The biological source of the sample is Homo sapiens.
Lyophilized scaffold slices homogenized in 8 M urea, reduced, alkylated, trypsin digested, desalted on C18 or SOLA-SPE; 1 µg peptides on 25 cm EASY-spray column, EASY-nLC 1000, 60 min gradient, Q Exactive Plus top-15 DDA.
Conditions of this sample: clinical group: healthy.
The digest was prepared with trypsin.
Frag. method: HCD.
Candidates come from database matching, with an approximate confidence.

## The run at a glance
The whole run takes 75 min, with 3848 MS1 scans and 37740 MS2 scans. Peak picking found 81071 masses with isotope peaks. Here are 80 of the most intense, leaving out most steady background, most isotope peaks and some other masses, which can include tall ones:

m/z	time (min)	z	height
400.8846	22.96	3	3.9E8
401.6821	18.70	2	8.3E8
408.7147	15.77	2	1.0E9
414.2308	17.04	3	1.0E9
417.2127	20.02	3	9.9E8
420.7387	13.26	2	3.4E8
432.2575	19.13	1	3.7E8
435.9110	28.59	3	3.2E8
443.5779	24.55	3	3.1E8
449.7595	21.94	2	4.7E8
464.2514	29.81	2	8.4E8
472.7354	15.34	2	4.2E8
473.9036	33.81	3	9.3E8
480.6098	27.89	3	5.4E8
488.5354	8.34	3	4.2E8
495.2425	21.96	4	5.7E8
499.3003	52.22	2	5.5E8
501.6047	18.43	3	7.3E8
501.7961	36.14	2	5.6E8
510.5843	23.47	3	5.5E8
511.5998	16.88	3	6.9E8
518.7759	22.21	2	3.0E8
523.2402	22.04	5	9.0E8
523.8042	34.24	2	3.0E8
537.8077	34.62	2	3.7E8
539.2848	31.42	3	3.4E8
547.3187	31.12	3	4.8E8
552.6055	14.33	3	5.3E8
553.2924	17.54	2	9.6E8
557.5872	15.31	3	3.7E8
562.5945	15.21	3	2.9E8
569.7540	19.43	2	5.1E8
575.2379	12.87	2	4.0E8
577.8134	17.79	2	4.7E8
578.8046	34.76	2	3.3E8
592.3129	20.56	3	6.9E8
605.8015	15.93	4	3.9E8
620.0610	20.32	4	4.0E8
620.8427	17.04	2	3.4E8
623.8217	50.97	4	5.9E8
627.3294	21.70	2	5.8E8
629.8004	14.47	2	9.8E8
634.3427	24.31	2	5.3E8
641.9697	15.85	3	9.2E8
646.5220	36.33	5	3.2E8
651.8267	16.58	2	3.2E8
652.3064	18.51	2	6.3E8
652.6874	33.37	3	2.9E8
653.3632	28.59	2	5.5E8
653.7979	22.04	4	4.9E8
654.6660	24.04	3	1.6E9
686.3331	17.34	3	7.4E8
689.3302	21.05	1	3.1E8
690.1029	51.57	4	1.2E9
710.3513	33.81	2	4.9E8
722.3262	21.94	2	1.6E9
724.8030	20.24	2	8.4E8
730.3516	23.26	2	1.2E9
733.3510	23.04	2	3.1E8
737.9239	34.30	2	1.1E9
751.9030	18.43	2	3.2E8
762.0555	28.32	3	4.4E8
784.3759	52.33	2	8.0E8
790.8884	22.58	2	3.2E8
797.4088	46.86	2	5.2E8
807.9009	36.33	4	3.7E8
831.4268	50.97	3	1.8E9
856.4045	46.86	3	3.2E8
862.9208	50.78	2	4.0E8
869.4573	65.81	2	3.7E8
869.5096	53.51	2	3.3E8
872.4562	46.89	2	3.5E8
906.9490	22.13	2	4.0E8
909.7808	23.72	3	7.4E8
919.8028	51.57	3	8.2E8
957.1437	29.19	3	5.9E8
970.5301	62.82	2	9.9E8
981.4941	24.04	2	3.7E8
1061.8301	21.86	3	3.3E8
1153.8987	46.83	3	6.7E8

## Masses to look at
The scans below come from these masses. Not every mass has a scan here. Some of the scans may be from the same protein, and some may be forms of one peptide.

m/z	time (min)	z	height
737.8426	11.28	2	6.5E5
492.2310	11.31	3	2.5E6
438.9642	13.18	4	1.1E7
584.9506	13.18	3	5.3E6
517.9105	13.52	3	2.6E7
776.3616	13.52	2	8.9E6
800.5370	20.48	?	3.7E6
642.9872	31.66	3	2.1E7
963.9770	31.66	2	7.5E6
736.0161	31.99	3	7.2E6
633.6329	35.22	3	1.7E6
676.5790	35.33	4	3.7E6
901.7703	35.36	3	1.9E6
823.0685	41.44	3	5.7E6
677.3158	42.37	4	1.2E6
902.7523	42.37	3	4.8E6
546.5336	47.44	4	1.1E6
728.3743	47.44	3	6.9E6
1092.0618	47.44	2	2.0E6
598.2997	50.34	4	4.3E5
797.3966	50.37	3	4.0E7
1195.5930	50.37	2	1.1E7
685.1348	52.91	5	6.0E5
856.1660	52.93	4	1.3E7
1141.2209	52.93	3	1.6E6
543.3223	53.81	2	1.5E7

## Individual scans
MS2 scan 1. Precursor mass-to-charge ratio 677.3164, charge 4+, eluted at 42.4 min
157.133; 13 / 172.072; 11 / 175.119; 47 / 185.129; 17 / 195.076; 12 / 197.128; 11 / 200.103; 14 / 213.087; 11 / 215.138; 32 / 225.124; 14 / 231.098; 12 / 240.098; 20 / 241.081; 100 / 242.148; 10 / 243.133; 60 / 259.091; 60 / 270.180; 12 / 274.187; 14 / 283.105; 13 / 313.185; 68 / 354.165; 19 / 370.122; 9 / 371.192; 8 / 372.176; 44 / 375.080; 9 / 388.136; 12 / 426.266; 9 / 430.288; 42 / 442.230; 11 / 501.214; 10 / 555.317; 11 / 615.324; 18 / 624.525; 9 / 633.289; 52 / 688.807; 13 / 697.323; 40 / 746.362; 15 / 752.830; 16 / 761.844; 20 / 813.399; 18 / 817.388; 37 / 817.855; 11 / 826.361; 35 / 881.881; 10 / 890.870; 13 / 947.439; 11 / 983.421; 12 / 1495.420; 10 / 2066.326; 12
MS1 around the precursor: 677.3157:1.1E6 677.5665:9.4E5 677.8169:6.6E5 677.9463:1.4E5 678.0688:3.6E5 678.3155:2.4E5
Proposed peptide: IAQLEEELEEEQGNMEAMSDRVR
Confidence in the match: 0.99
What each peak is: {"157.13": "a2", "172.07": "GN internal", "175.12": "y1", "185.13": "b2", "200.10": "AQ internal", "215.14": "LE-CO internal", "225.12": "LE-H2O internal", "231.10": "EE-CO internal", "241.08": "EE-H2O internal", "242.15": "QL internal", "243.13": "LE internal", "259.09": "EE internal", "274.19": "y2", "313.19": "b3", "354.17": "LEE-H2O internal", "370.12": "EEE-H2O internal", "371.19": "QLE internal", "372.18": "LEE internal", "388.14": "EEE internal", "426.27": "b4", "430.29": "y3", "442.23": "AQLE internal", "555.32": "b5", "615.32": "y5-NH3", "633.29": "y11++", "688.81": "y12-NH3++", "697.32": "y12++", "746.36": "y6-NH3", "752.83": "y13-H2O++", "761.84": "y13++", "813.40": "b7", "817.39": "y7-NH3", "817.86": "y14-NH3++", "826.36": "y14++", "881.88": "y15-H2O++", "890.87": "y15++", "947.44": "y16++"}

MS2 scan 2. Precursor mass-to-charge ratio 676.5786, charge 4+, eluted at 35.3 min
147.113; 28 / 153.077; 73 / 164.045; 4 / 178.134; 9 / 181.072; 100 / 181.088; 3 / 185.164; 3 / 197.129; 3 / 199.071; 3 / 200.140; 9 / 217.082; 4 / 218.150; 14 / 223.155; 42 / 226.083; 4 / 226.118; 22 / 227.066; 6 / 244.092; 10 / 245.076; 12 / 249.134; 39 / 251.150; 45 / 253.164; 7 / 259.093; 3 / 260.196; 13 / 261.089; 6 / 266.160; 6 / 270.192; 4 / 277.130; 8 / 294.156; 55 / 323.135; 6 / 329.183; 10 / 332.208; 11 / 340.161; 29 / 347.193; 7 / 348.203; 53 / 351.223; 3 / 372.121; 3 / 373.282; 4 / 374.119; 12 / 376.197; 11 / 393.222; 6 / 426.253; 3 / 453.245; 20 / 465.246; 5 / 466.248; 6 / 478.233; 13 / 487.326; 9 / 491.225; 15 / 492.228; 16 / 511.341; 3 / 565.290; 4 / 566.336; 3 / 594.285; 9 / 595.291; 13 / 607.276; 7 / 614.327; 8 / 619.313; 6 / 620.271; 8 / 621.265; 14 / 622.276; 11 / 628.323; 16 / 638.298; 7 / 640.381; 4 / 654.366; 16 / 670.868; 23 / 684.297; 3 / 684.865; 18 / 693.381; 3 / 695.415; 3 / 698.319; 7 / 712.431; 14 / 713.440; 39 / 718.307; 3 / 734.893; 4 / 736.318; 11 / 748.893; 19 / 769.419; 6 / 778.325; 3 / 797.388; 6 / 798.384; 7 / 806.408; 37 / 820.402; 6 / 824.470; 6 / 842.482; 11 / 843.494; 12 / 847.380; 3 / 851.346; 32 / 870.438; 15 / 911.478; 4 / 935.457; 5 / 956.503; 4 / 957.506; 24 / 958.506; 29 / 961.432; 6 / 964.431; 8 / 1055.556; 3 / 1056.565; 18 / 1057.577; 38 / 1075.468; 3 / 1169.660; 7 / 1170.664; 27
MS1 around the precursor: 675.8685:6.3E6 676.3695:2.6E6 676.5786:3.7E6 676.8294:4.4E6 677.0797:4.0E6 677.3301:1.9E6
Proposed peptide: LRQLEEERNSLQDQLDEEMEAK
Confidence in the match: 0.99
What each peak is: {"147.11": "y1", "200.14": "y2-H2O", "218.15": "y2", "253.16": "b2-NH3", "270.19": "b2", "329.18": "y3-H2O", "347.19": "y3", "374.12": "DEE internal", "478.23": "y4", "607.28": "y5", "619.31": "b10-H2O++", "628.32": "b10++", "640.38": "b5", "684.87": "b11++", "718.31": "y6-H2O", "736.32": "y6", "748.89": "b12++", "769.42": "b6", "806.41": "b13++", "851.35": "y7", "870.44": "b14++", "964.43": "y8", "1075.47": "y9-NH3"}

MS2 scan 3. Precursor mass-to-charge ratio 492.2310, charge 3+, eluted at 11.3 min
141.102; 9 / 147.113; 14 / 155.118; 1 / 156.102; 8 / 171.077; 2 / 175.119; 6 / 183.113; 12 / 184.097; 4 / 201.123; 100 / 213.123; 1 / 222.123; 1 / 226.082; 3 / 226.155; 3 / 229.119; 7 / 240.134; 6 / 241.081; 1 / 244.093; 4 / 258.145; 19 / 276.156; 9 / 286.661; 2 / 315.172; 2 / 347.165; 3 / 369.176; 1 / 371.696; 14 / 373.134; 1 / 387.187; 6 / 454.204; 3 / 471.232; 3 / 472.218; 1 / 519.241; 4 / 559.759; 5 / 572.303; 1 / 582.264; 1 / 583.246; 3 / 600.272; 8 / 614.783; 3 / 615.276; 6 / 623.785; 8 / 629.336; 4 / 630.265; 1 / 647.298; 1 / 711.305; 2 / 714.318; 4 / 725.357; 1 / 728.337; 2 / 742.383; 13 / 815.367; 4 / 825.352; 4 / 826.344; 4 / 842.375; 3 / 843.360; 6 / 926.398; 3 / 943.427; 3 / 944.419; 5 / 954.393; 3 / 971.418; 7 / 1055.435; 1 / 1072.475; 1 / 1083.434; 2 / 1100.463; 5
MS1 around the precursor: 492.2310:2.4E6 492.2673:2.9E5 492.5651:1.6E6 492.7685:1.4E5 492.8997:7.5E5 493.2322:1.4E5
Proposed peptide: DLQARDEQNEEK
Confidence in the match: 0.99
What each peak is: {"147.11": "y1", "201.12": "a2", "226.08": "NE-H2O internal", "229.12": "b2", "244.09": "NE internal", "258.15": "y2-H2O", "276.16": "y2", "373.13": "DEQ internal", "387.19": "y3-H2O", "471.23": "QARD internal", "472.22": "ARDE internal", "519.24": "y4", "559.76": "y9++", "600.27": "b10++", "614.78": "y10-H2O++", "615.28": "y10-NH3++", "623.79": "y10++", "647.30": "y5"}

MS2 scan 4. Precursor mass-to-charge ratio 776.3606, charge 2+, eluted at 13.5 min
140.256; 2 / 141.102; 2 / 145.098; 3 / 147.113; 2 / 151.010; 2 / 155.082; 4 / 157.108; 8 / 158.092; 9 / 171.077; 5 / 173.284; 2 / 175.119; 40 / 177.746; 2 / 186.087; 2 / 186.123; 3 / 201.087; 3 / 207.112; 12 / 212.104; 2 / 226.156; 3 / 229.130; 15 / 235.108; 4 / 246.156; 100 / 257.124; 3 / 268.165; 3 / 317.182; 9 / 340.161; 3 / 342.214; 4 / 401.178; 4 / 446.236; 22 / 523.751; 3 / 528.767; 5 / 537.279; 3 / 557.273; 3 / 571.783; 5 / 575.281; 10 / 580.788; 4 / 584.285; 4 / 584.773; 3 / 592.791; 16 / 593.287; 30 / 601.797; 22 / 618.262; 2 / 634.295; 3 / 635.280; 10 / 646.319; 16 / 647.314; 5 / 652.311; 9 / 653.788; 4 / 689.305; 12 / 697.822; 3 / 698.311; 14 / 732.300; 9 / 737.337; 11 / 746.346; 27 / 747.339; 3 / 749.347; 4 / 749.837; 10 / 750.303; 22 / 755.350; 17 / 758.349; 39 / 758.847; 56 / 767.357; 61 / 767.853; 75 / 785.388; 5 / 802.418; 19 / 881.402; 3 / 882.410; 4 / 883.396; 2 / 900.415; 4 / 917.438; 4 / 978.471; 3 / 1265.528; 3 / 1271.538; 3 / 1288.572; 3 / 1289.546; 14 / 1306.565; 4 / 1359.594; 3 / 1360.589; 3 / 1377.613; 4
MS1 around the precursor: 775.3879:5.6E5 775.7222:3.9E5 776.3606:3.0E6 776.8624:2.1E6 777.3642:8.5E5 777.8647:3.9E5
Proposed peptide: YADERDRAEAEAR
Confidence in the match: 0.99
What each peak is: {"157.11": "y1-H2O", "158.09": "y1-NH3", "175.12": "y1", "201.09": "AE internal", "207.11": "a2", "229.13": "y2-NH3", "235.11": "b2", "246.16": "y2", "401.18": "DER internal", "446.24": "y4", "528.77": "y9-NH3++", "537.28": "y9++", "557.27": "y5-H2O", "575.28": "y5", "592.79": "y10-H2O++", "593.29": "y10-NH3++", "601.80": "y10++", "635.28": "b5", "646.32": "y6", "653.79": "b11++", "689.31": "b12++", "732.30": "b6-H2O", "750.30": "b6", "767.36": "prec-H2O++", "767.85": "prec-NH3++", "785.39": "y7-NH3", "802.42": "y7", "900.42": "y8-NH3", "917.44": "y8", "1289.55": "b11-NH3", "1306.57": "b11", "1359.59": "b12-H2O", "1360.59": "b12-NH3", "1377.61": "b12"}

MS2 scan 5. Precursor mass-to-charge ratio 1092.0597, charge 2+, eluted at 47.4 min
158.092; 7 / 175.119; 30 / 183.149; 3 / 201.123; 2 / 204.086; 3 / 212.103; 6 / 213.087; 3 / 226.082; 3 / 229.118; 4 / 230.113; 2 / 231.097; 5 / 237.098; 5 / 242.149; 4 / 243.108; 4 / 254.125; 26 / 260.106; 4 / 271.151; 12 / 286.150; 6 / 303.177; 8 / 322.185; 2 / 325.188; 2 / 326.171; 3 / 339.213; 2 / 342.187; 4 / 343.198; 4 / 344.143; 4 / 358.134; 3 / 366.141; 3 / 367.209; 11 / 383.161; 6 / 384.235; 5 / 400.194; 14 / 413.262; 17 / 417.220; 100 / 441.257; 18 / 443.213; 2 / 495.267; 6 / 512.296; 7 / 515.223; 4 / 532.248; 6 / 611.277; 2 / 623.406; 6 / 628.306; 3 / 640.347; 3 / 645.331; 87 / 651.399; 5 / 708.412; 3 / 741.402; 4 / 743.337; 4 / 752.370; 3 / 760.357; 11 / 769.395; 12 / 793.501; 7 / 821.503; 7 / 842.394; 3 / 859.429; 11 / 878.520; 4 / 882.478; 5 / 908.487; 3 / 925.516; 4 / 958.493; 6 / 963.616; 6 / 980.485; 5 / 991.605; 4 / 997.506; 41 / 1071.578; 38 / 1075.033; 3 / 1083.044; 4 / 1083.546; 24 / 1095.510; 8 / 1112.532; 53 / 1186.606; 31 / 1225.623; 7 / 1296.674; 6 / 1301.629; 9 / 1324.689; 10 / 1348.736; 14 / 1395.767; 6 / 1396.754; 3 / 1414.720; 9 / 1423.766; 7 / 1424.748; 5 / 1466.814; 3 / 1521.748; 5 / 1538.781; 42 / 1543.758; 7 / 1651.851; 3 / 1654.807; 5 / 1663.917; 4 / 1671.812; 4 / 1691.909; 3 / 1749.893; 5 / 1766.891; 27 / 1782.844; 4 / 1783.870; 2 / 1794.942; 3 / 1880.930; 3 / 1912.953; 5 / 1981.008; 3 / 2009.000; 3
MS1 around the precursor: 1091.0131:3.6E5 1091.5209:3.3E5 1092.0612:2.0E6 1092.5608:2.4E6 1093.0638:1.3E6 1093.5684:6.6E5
Proposed peptide: NRLQQELDDLVVDLDNQR
Confidence in the match: 0.99
What each peak is: {"158.09": "y1-NH3", "175.12": "y1", "201.12": "LD-CO internal", "229.12": "LD internal", "242.15": "LQ internal", "243.11": "NQ internal", "254.13": "b2-NH3", "271.15": "b2", "286.15": "y2-NH3", "303.18": "y2", "344.14": "LDD internal", "358.13": "DNQ internal", "367.21": "b3-NH3", "384.24": "b3", "400.19": "y3-NH3", "417.22": "y3", "443.21": "DDLV internal", "495.27": "b4-NH3", "512.30": "b4", "515.22": "y4-NH3", "532.25": "y4", "628.31": "y5-NH3", "640.35": "b5", "645.33": "y5", "741.40": "a6", "743.34": "y6-NH3", "752.37": "b6-NH3", "760.36": "y6", "769.40": "b6", "842.39": "y7-NH3", "859.43": "y7", "882.48": "b7", "958.49": "y8", "980.49": "b8-NH3", "997.51": "b8", "1071.58": "y9", "1083.04": "prec-H2O++", "1083.55": "prec-NH3++", "1095.51": "b9-NH3", "1112.53": "b9", "1186.61": "y10", "1225.62": "b10", "1301.63": "y11", "1324.69": "b11", "1395.77": "a12", "1414.72": "y12", "1423.77": "b12", "1521.75": "b13-NH3", "1538.78": "b13", "1543.76": "y13", "1651.85": "b14", "1654.81": "y14-NH3", "1671.81": "y14", "1766.89": "b15", "1782.84": "y15-NH3", "1880.93": "b16", "1912.95": "y16", "1981.01": "a17", "2009.00": "b17"}

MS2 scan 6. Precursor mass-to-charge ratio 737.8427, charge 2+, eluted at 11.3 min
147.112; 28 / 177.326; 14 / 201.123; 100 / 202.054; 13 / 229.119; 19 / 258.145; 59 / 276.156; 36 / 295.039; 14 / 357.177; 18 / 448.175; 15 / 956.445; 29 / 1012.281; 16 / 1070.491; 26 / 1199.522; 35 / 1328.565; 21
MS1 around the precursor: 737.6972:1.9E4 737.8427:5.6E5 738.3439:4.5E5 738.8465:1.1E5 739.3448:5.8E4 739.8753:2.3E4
Same neutral mass as scan 3, at another charge and at about the same time. Shared peaks include that scan's b2, y1 and y2.
Proposed peptide: DLQARDEQNEEK
Confidence in the match: 0.99
What each peak is: {"147.11": "y1", "201.12": "a2", "229.12": "b2", "258.15": "y2-H2O", "276.16": "y2", "357.18": "b3", "956.45": "b8", "1070.49": "b9", "1199.52": "b10", "1328.57": "b11"}

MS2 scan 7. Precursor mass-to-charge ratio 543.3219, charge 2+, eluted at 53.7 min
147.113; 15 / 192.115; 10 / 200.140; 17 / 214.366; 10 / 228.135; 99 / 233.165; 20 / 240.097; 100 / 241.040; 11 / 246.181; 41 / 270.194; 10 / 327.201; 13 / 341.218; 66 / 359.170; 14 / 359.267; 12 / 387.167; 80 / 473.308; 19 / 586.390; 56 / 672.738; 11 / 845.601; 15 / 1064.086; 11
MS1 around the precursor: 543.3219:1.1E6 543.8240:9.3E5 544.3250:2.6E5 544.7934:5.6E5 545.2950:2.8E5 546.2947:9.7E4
Proposed peptide: no peptide assigned

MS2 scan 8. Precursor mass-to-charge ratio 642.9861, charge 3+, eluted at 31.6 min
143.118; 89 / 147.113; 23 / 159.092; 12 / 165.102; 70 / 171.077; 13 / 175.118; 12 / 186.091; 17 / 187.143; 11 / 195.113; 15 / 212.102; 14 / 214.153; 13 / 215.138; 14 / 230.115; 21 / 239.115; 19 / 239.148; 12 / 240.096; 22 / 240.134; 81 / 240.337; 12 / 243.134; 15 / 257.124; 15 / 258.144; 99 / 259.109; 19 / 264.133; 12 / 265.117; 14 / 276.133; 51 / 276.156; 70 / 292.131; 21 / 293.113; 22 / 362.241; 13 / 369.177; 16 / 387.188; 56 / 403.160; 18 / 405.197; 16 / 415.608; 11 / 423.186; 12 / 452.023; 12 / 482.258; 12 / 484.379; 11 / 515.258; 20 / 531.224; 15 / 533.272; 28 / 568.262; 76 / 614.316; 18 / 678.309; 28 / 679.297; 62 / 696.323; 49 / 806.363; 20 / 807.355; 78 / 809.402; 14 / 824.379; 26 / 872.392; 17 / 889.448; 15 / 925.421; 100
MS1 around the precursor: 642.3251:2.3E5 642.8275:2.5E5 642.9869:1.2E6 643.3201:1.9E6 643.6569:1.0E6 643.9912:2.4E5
Proposed peptide: FQKEIENLTQQYEEK
Confidence in the match: 0.99
What each peak is: {"147.11": "y1", "187.14": "LT-CO internal", "212.10": "TQ-H2O internal", "215.14": "LT internal", "230.12": "TQ internal", "243.13": "EI internal", "257.12": "QQ internal", "258.14": "y2-H2O", "259.11": "b2-NH3", "264.13": "QY-CO internal", "265.12": "YE-CO internal", "276.13": "b2", "276.16": "y2", "292.13": "QY internal", "293.11": "YE internal", "387.19": "y3-H2O", "405.20": "y3", "515.26": "b4-H2O", "533.27": "b4", "568.26": "y4", "678.31": "y5-H2O", "679.30": "y5-NH3", "696.32": "y5", "806.36": "y6-H2O", "807.36": "y6-NH3", "824.38": "y6", "889.45": "b7", "925.42": "y7"}

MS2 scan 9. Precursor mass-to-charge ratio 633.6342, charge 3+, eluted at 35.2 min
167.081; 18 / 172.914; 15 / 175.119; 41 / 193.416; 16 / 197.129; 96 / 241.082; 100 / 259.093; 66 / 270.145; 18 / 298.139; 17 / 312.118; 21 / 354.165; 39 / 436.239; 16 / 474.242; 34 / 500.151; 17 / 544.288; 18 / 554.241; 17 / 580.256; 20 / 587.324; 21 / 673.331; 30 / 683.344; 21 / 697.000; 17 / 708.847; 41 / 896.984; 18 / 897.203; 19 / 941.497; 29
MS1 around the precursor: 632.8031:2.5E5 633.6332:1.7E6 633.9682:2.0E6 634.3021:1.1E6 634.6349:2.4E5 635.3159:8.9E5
Proposed peptide: (pyro)-QLEEAEEESQRINANR
Confidence in the match: 0.98
What each peak is: {"175.12": "y1", "197.13": "a2", "241.08": "EE-H2O internal", "259.09": "EE internal", "354.17": "b3", "436.24": "y7++", "474.24": "y4", "544.29": "y9++", "554.24": "b5", "587.32": "y5", "673.33": "y11++", "708.85": "y12++", "941.50": "y8-NH3"}

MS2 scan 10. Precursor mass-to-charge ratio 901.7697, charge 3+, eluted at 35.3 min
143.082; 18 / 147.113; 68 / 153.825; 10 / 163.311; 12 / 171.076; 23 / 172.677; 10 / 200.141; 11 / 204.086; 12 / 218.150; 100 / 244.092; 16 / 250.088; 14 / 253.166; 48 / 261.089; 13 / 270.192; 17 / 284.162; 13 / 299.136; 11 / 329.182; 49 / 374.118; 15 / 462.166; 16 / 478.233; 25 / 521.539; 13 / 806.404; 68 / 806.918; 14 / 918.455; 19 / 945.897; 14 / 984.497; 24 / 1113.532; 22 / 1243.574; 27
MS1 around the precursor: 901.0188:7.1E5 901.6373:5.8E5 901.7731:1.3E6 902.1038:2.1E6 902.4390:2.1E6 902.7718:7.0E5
The same neutral mass as scan 2, at another charge and at about the same time. Recurring here: scan 2's b2, b13++, y1, y2 and y4.
Proposed peptide: LRQLEEERNSLQDQLDEEMEAK
Confidence in the match: 0.90
What each peak is: {"147.11": "y1", "200.14": "y2-H2O", "218.15": "y2", "244.09": "QD internal", "253.17": "b2-NH3", "261.09": "EM internal", "270.19": "b2", "329.18": "y3-H2O", "374.12": "DEE internal", "478.23": "y4", "806.40": "b13++", "984.50": "b16++", "1113.53": "b18++", "1243.57": "b20++"}

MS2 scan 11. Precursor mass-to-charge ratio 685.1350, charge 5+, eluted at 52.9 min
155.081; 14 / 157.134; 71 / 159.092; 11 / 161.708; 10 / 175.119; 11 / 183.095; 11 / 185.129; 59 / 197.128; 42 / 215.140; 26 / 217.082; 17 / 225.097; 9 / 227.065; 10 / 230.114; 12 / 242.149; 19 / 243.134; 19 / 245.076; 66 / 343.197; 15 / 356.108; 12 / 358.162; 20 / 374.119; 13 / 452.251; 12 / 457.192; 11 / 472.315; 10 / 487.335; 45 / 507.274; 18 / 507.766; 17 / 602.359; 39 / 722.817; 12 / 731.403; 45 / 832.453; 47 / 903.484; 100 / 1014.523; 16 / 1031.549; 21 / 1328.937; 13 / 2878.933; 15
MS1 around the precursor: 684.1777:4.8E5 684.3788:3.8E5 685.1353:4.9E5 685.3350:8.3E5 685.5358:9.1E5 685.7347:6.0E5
Proposed peptide: ALETQMEEMKTQLEELEDELQATEDAKLR
Confidence in the match: 0.90
What each peak is: {"157.13": "a2", "175.12": "y1", "185.13": "b2", "215.14": "LE-CO internal", "217.08": "ED-CO internal", "227.07": "ED-H2O internal", "230.11": "TQ internal", "242.15": "QL internal", "243.13": "LE internal", "245.08": "ED internal", "343.20": "TQL internal", "356.11": "EDE-H2O internal", "358.16": "LED internal", "374.12": "EDE internal", "452.25": "y8++", "487.34": "y4", "507.27": "y9-H2O++", "507.77": "y9-NH3++", "602.36": "y5", "731.40": "y6", "832.45": "y7", "903.48": "y8", "1014.52": "y9-NH3", "1031.55": "y9"}

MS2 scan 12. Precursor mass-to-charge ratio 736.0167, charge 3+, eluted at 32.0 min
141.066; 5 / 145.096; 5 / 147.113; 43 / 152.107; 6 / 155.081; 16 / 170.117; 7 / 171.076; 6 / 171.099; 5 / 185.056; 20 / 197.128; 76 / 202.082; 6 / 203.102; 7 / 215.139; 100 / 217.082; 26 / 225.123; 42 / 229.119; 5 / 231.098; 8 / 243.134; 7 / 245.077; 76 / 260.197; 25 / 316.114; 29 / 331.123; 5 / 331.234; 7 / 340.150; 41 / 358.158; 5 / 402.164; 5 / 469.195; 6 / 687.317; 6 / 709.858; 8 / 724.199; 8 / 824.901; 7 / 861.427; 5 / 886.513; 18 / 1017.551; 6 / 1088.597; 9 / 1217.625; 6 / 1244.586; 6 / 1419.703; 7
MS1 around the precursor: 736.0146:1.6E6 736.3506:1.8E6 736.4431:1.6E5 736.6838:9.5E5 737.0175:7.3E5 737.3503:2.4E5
Proposed peptide: ELDEATESNEAMGREVNALK
Confidence in the match: 0.99
What each peak is: {"147.11": "y1", "202.08": "SN internal", "203.10": "TE-CO internal", "215.14": "a2", "217.08": "ES internal", "225.12": "b2-H2O", "229.12": "LD internal", "231.10": "TE internal", "243.13": "b2", "245.08": "DE internal", "260.20": "y2", "316.11": "DEA internal", "331.12": "ESN internal", "331.23": "y3", "340.15": "b3-H2O", "358.16": "b3", "402.16": "SNEA internal", "469.20": "b4-H2O", "709.86": "y13++", "824.90": "y15++", "886.51": "y8", "1017.55": "y9", "1088.60": "y10", "1217.63": "y11"}

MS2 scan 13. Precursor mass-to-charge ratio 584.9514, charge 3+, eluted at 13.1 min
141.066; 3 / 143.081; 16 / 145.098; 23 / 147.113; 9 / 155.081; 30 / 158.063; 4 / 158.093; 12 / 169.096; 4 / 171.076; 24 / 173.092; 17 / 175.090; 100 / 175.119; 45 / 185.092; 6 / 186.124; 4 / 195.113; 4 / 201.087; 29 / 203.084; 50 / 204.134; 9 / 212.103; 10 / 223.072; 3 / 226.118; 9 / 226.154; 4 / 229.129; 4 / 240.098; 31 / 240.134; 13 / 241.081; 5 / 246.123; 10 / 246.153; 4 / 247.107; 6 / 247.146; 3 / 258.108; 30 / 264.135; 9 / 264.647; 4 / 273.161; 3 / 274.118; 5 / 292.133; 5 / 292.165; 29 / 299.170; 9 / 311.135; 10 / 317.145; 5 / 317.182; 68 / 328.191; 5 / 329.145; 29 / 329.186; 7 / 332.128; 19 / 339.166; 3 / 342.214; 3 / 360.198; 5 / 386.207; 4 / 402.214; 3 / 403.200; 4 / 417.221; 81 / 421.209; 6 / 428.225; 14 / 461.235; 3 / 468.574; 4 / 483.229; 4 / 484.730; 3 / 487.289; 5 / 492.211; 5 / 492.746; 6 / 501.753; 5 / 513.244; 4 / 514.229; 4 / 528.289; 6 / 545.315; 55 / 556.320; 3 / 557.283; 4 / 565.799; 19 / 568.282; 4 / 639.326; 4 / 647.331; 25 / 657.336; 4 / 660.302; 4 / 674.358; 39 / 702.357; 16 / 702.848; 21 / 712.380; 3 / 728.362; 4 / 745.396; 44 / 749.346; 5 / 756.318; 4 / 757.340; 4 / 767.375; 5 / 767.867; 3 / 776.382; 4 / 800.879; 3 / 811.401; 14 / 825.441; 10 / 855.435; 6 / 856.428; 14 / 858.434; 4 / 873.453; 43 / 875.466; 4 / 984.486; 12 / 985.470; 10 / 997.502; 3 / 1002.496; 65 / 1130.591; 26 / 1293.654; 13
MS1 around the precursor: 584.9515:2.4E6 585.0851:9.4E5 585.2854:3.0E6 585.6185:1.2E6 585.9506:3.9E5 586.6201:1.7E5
Proposed peptide: MAEQYKEQAEKGNAR
Confidence in the match: 0.99
What each peak is: {"158.09": "y1-NH3", "173.09": "AE-CO internal", "175.09": "a2", "175.12": "y1", "186.12": "KG internal", "201.09": "AE internal", "203.08": "b2", "229.13": "y2-NH3", "240.10": "EQ-H2O internal", "246.15": "y2", "258.11": "EQ internal", "264.65": "y5-NH3++", "273.16": "y5++", "292.17": "YK internal", "311.14": "AEQ-H2O internal", "329.15": "AEQ internal", "332.13": "b3", "360.20": "y3", "403.20": "YKE-H2O internal", "417.22": "y4", "421.21": "YKE internal", "428.23": "y8-H2O++", "492.21": "AEQY internal", "492.75": "y9-H2O++", "501.75": "y9++", "528.29": "y5-NH3", "545.32": "y5", "557.28": "y10-NH3++", "565.80": "y10++", "647.33": "y11++", "657.34": "y6-NH3", "660.30": "b11-NH3++", "674.36": "y6", "702.36": "y12-H2O++", "702.85": "y12-NH3++", "728.36": "y7-NH3", "745.40": "y7", "767.38": "y13-NH3++", "811.40": "y14++", "855.44": "y8-H2O", "856.43": "y8-NH3", "873.45": "y8", "984.49": "y9-H2O", "985.47": "y9-NH3", "1002.50": "y9", "1130.59": "y10", "1293.65": "y11"}

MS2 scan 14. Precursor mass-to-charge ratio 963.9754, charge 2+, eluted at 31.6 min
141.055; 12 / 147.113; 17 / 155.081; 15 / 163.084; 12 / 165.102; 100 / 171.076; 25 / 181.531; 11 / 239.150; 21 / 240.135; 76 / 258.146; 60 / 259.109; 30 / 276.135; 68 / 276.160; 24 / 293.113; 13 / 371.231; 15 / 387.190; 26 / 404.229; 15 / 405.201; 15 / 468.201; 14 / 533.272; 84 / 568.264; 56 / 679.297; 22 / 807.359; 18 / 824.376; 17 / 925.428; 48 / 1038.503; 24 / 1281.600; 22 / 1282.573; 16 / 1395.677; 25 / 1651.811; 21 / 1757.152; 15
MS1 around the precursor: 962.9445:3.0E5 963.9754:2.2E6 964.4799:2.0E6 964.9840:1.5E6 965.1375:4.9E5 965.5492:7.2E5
The same neutral mass as scan 8, in a different charge state and at about the same time. Shared peaks include that scan's b2, b4, y1, y2, y3, y4, y6 and y7.
Proposed peptide: FQKEIENLTQQYEEK
Confidence in the match: 0.99
What each peak is: {"147.11": "y1", "258.15": "y2-H2O", "259.11": "b2-NH3", "276.14": "b2", "276.16": "y2", "293.11": "YE internal", "371.23": "KEI internal", "387.19": "y3-H2O", "404.23": "b3", "405.20": "y3", "533.27": "b4", "568.26": "y4", "679.30": "y5-NH3", "807.36": "y6-NH3", "824.38": "y6", "925.43": "y7", "1038.50": "y8", "1281.60": "y10", "1651.81": "b13"}

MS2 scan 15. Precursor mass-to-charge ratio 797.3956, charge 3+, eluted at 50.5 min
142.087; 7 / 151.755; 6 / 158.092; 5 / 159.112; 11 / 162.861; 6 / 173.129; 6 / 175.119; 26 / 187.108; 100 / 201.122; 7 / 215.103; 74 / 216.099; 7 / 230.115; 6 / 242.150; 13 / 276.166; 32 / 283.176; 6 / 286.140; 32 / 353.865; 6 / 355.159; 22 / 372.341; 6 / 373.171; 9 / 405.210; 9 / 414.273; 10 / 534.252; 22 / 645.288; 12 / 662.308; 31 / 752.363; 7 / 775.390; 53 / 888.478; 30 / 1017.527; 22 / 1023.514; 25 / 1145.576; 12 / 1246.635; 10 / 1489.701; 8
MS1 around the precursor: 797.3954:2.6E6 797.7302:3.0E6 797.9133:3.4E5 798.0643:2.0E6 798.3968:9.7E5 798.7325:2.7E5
Proposed peptide: DVASLSSQLQDTQELLQEETR
Confidence in the match: 0.99
What each peak is: {"158.09": "y1-NH3", "173.13": "SL-CO internal", "175.12": "y1", "187.11": "a2", "201.12": "SL internal", "215.10": "b2", "216.10": "SQ internal", "230.12": "TQ internal", "242.15": "QL internal", "276.17": "y2", "286.14": "b3", "355.16": "b4-H2O", "373.17": "b4", "405.21": "y3", "534.25": "y4", "645.29": "y5-NH3", "662.31": "y5", "775.39": "y6", "888.48": "y7", "1017.53": "y8", "1145.58": "y9", "1246.64": "y10", "1489.70": "y12"}

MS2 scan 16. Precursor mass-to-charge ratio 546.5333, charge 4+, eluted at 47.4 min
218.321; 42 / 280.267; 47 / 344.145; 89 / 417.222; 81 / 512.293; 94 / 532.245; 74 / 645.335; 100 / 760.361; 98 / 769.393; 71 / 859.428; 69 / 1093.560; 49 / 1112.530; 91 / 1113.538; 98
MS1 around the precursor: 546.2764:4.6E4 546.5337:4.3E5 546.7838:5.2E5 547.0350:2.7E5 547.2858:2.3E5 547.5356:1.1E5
The same neutral mass as scan 5, in a different charge state and at about the same time. Shared peaks include scan 5's b4, b6, b9, y3, y4, y5, y6 and y7.
Proposed peptide: NRLQQELDDLVVDLDNQR
Confidence in the match: 0.90
What each peak is: {"344.15": "LDD internal", "417.22": "y3", "512.29": "b4", "532.25": "y4", "645.34": "y5", "760.36": "y6", "769.39": "b6", "859.43": "y7", "1112.53": "b9", "1113.54": "b9 iso1"}

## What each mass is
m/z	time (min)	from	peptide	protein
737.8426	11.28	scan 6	DLQARDEQNEEK	MYH11
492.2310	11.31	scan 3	DLQARDEQNEEK	MYH11
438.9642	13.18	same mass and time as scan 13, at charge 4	MAEQYKEQAEKGNAR	MYH11
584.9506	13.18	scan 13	MAEQYKEQAEKGNAR	MYH11
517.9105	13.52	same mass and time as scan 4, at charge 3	YADERDRAEAEAR	MYH11
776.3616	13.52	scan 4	YADERDRAEAEAR	MYH11
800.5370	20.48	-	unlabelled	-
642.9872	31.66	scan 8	FQKEIENLTQQYEEK	MYH11
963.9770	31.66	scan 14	FQKEIENLTQQYEEK	MYH11
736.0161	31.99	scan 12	ELDEATESNEAMGREVNALK	MYH11
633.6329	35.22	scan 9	(pyro)-QLEEAEEESQRINANR	MYH11
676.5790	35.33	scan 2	LRQLEEERNSLQDQLDEEMEAK	MYH11
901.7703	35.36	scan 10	LRQLEEERNSLQDQLDEEMEAK	MYH11
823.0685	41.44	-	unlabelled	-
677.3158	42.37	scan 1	IAQLEEELEEEQGNMEAMSDRVR	MYH11
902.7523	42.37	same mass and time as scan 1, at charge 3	IAQLEEELEEEQGNMEAMSDRVR	MYH11
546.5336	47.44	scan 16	NRLQQELDDLVVDLDNQR	MYH11
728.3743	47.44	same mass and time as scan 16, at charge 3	NRLQQELDDLVVDLDNQR	MYH11
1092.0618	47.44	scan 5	NRLQQELDDLVVDLDNQR	MYH11
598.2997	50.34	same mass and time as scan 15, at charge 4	DVASLSSQLQDTQELLQEETR	MYH11
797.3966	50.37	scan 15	DVASLSSQLQDTQELLQEETR	MYH11
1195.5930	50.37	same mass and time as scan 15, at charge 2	DVASLSSQLQDTQELLQEETR	MYH11
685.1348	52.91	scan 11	ALETQMEEMKTQLEELEDELQATEDAKLR	MYH11
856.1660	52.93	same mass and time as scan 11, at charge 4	ALETQMEEMKTQLEELEDELQATEDAKLR	MYH11
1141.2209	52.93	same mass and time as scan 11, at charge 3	ALETQMEEMKTQLEELEDELQATEDAKLR	MYH11
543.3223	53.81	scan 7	unlabelled	-

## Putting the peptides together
- Scans 1, 2, 3, 4, 5, 6, 8, 9, 10, 11, 12, 13, 14, 15 and 16: 11 peptides of Myosin-11 (MYH11, P35749). These scans cover residues 1309-1329, 1338-1359, 1397-1411, 1423-1440, 1467-1479, 1536-1564, 1579-1590, 1738-1760, 1864-1878, 1885-1900 and 1906-1925 of its 1972 residues.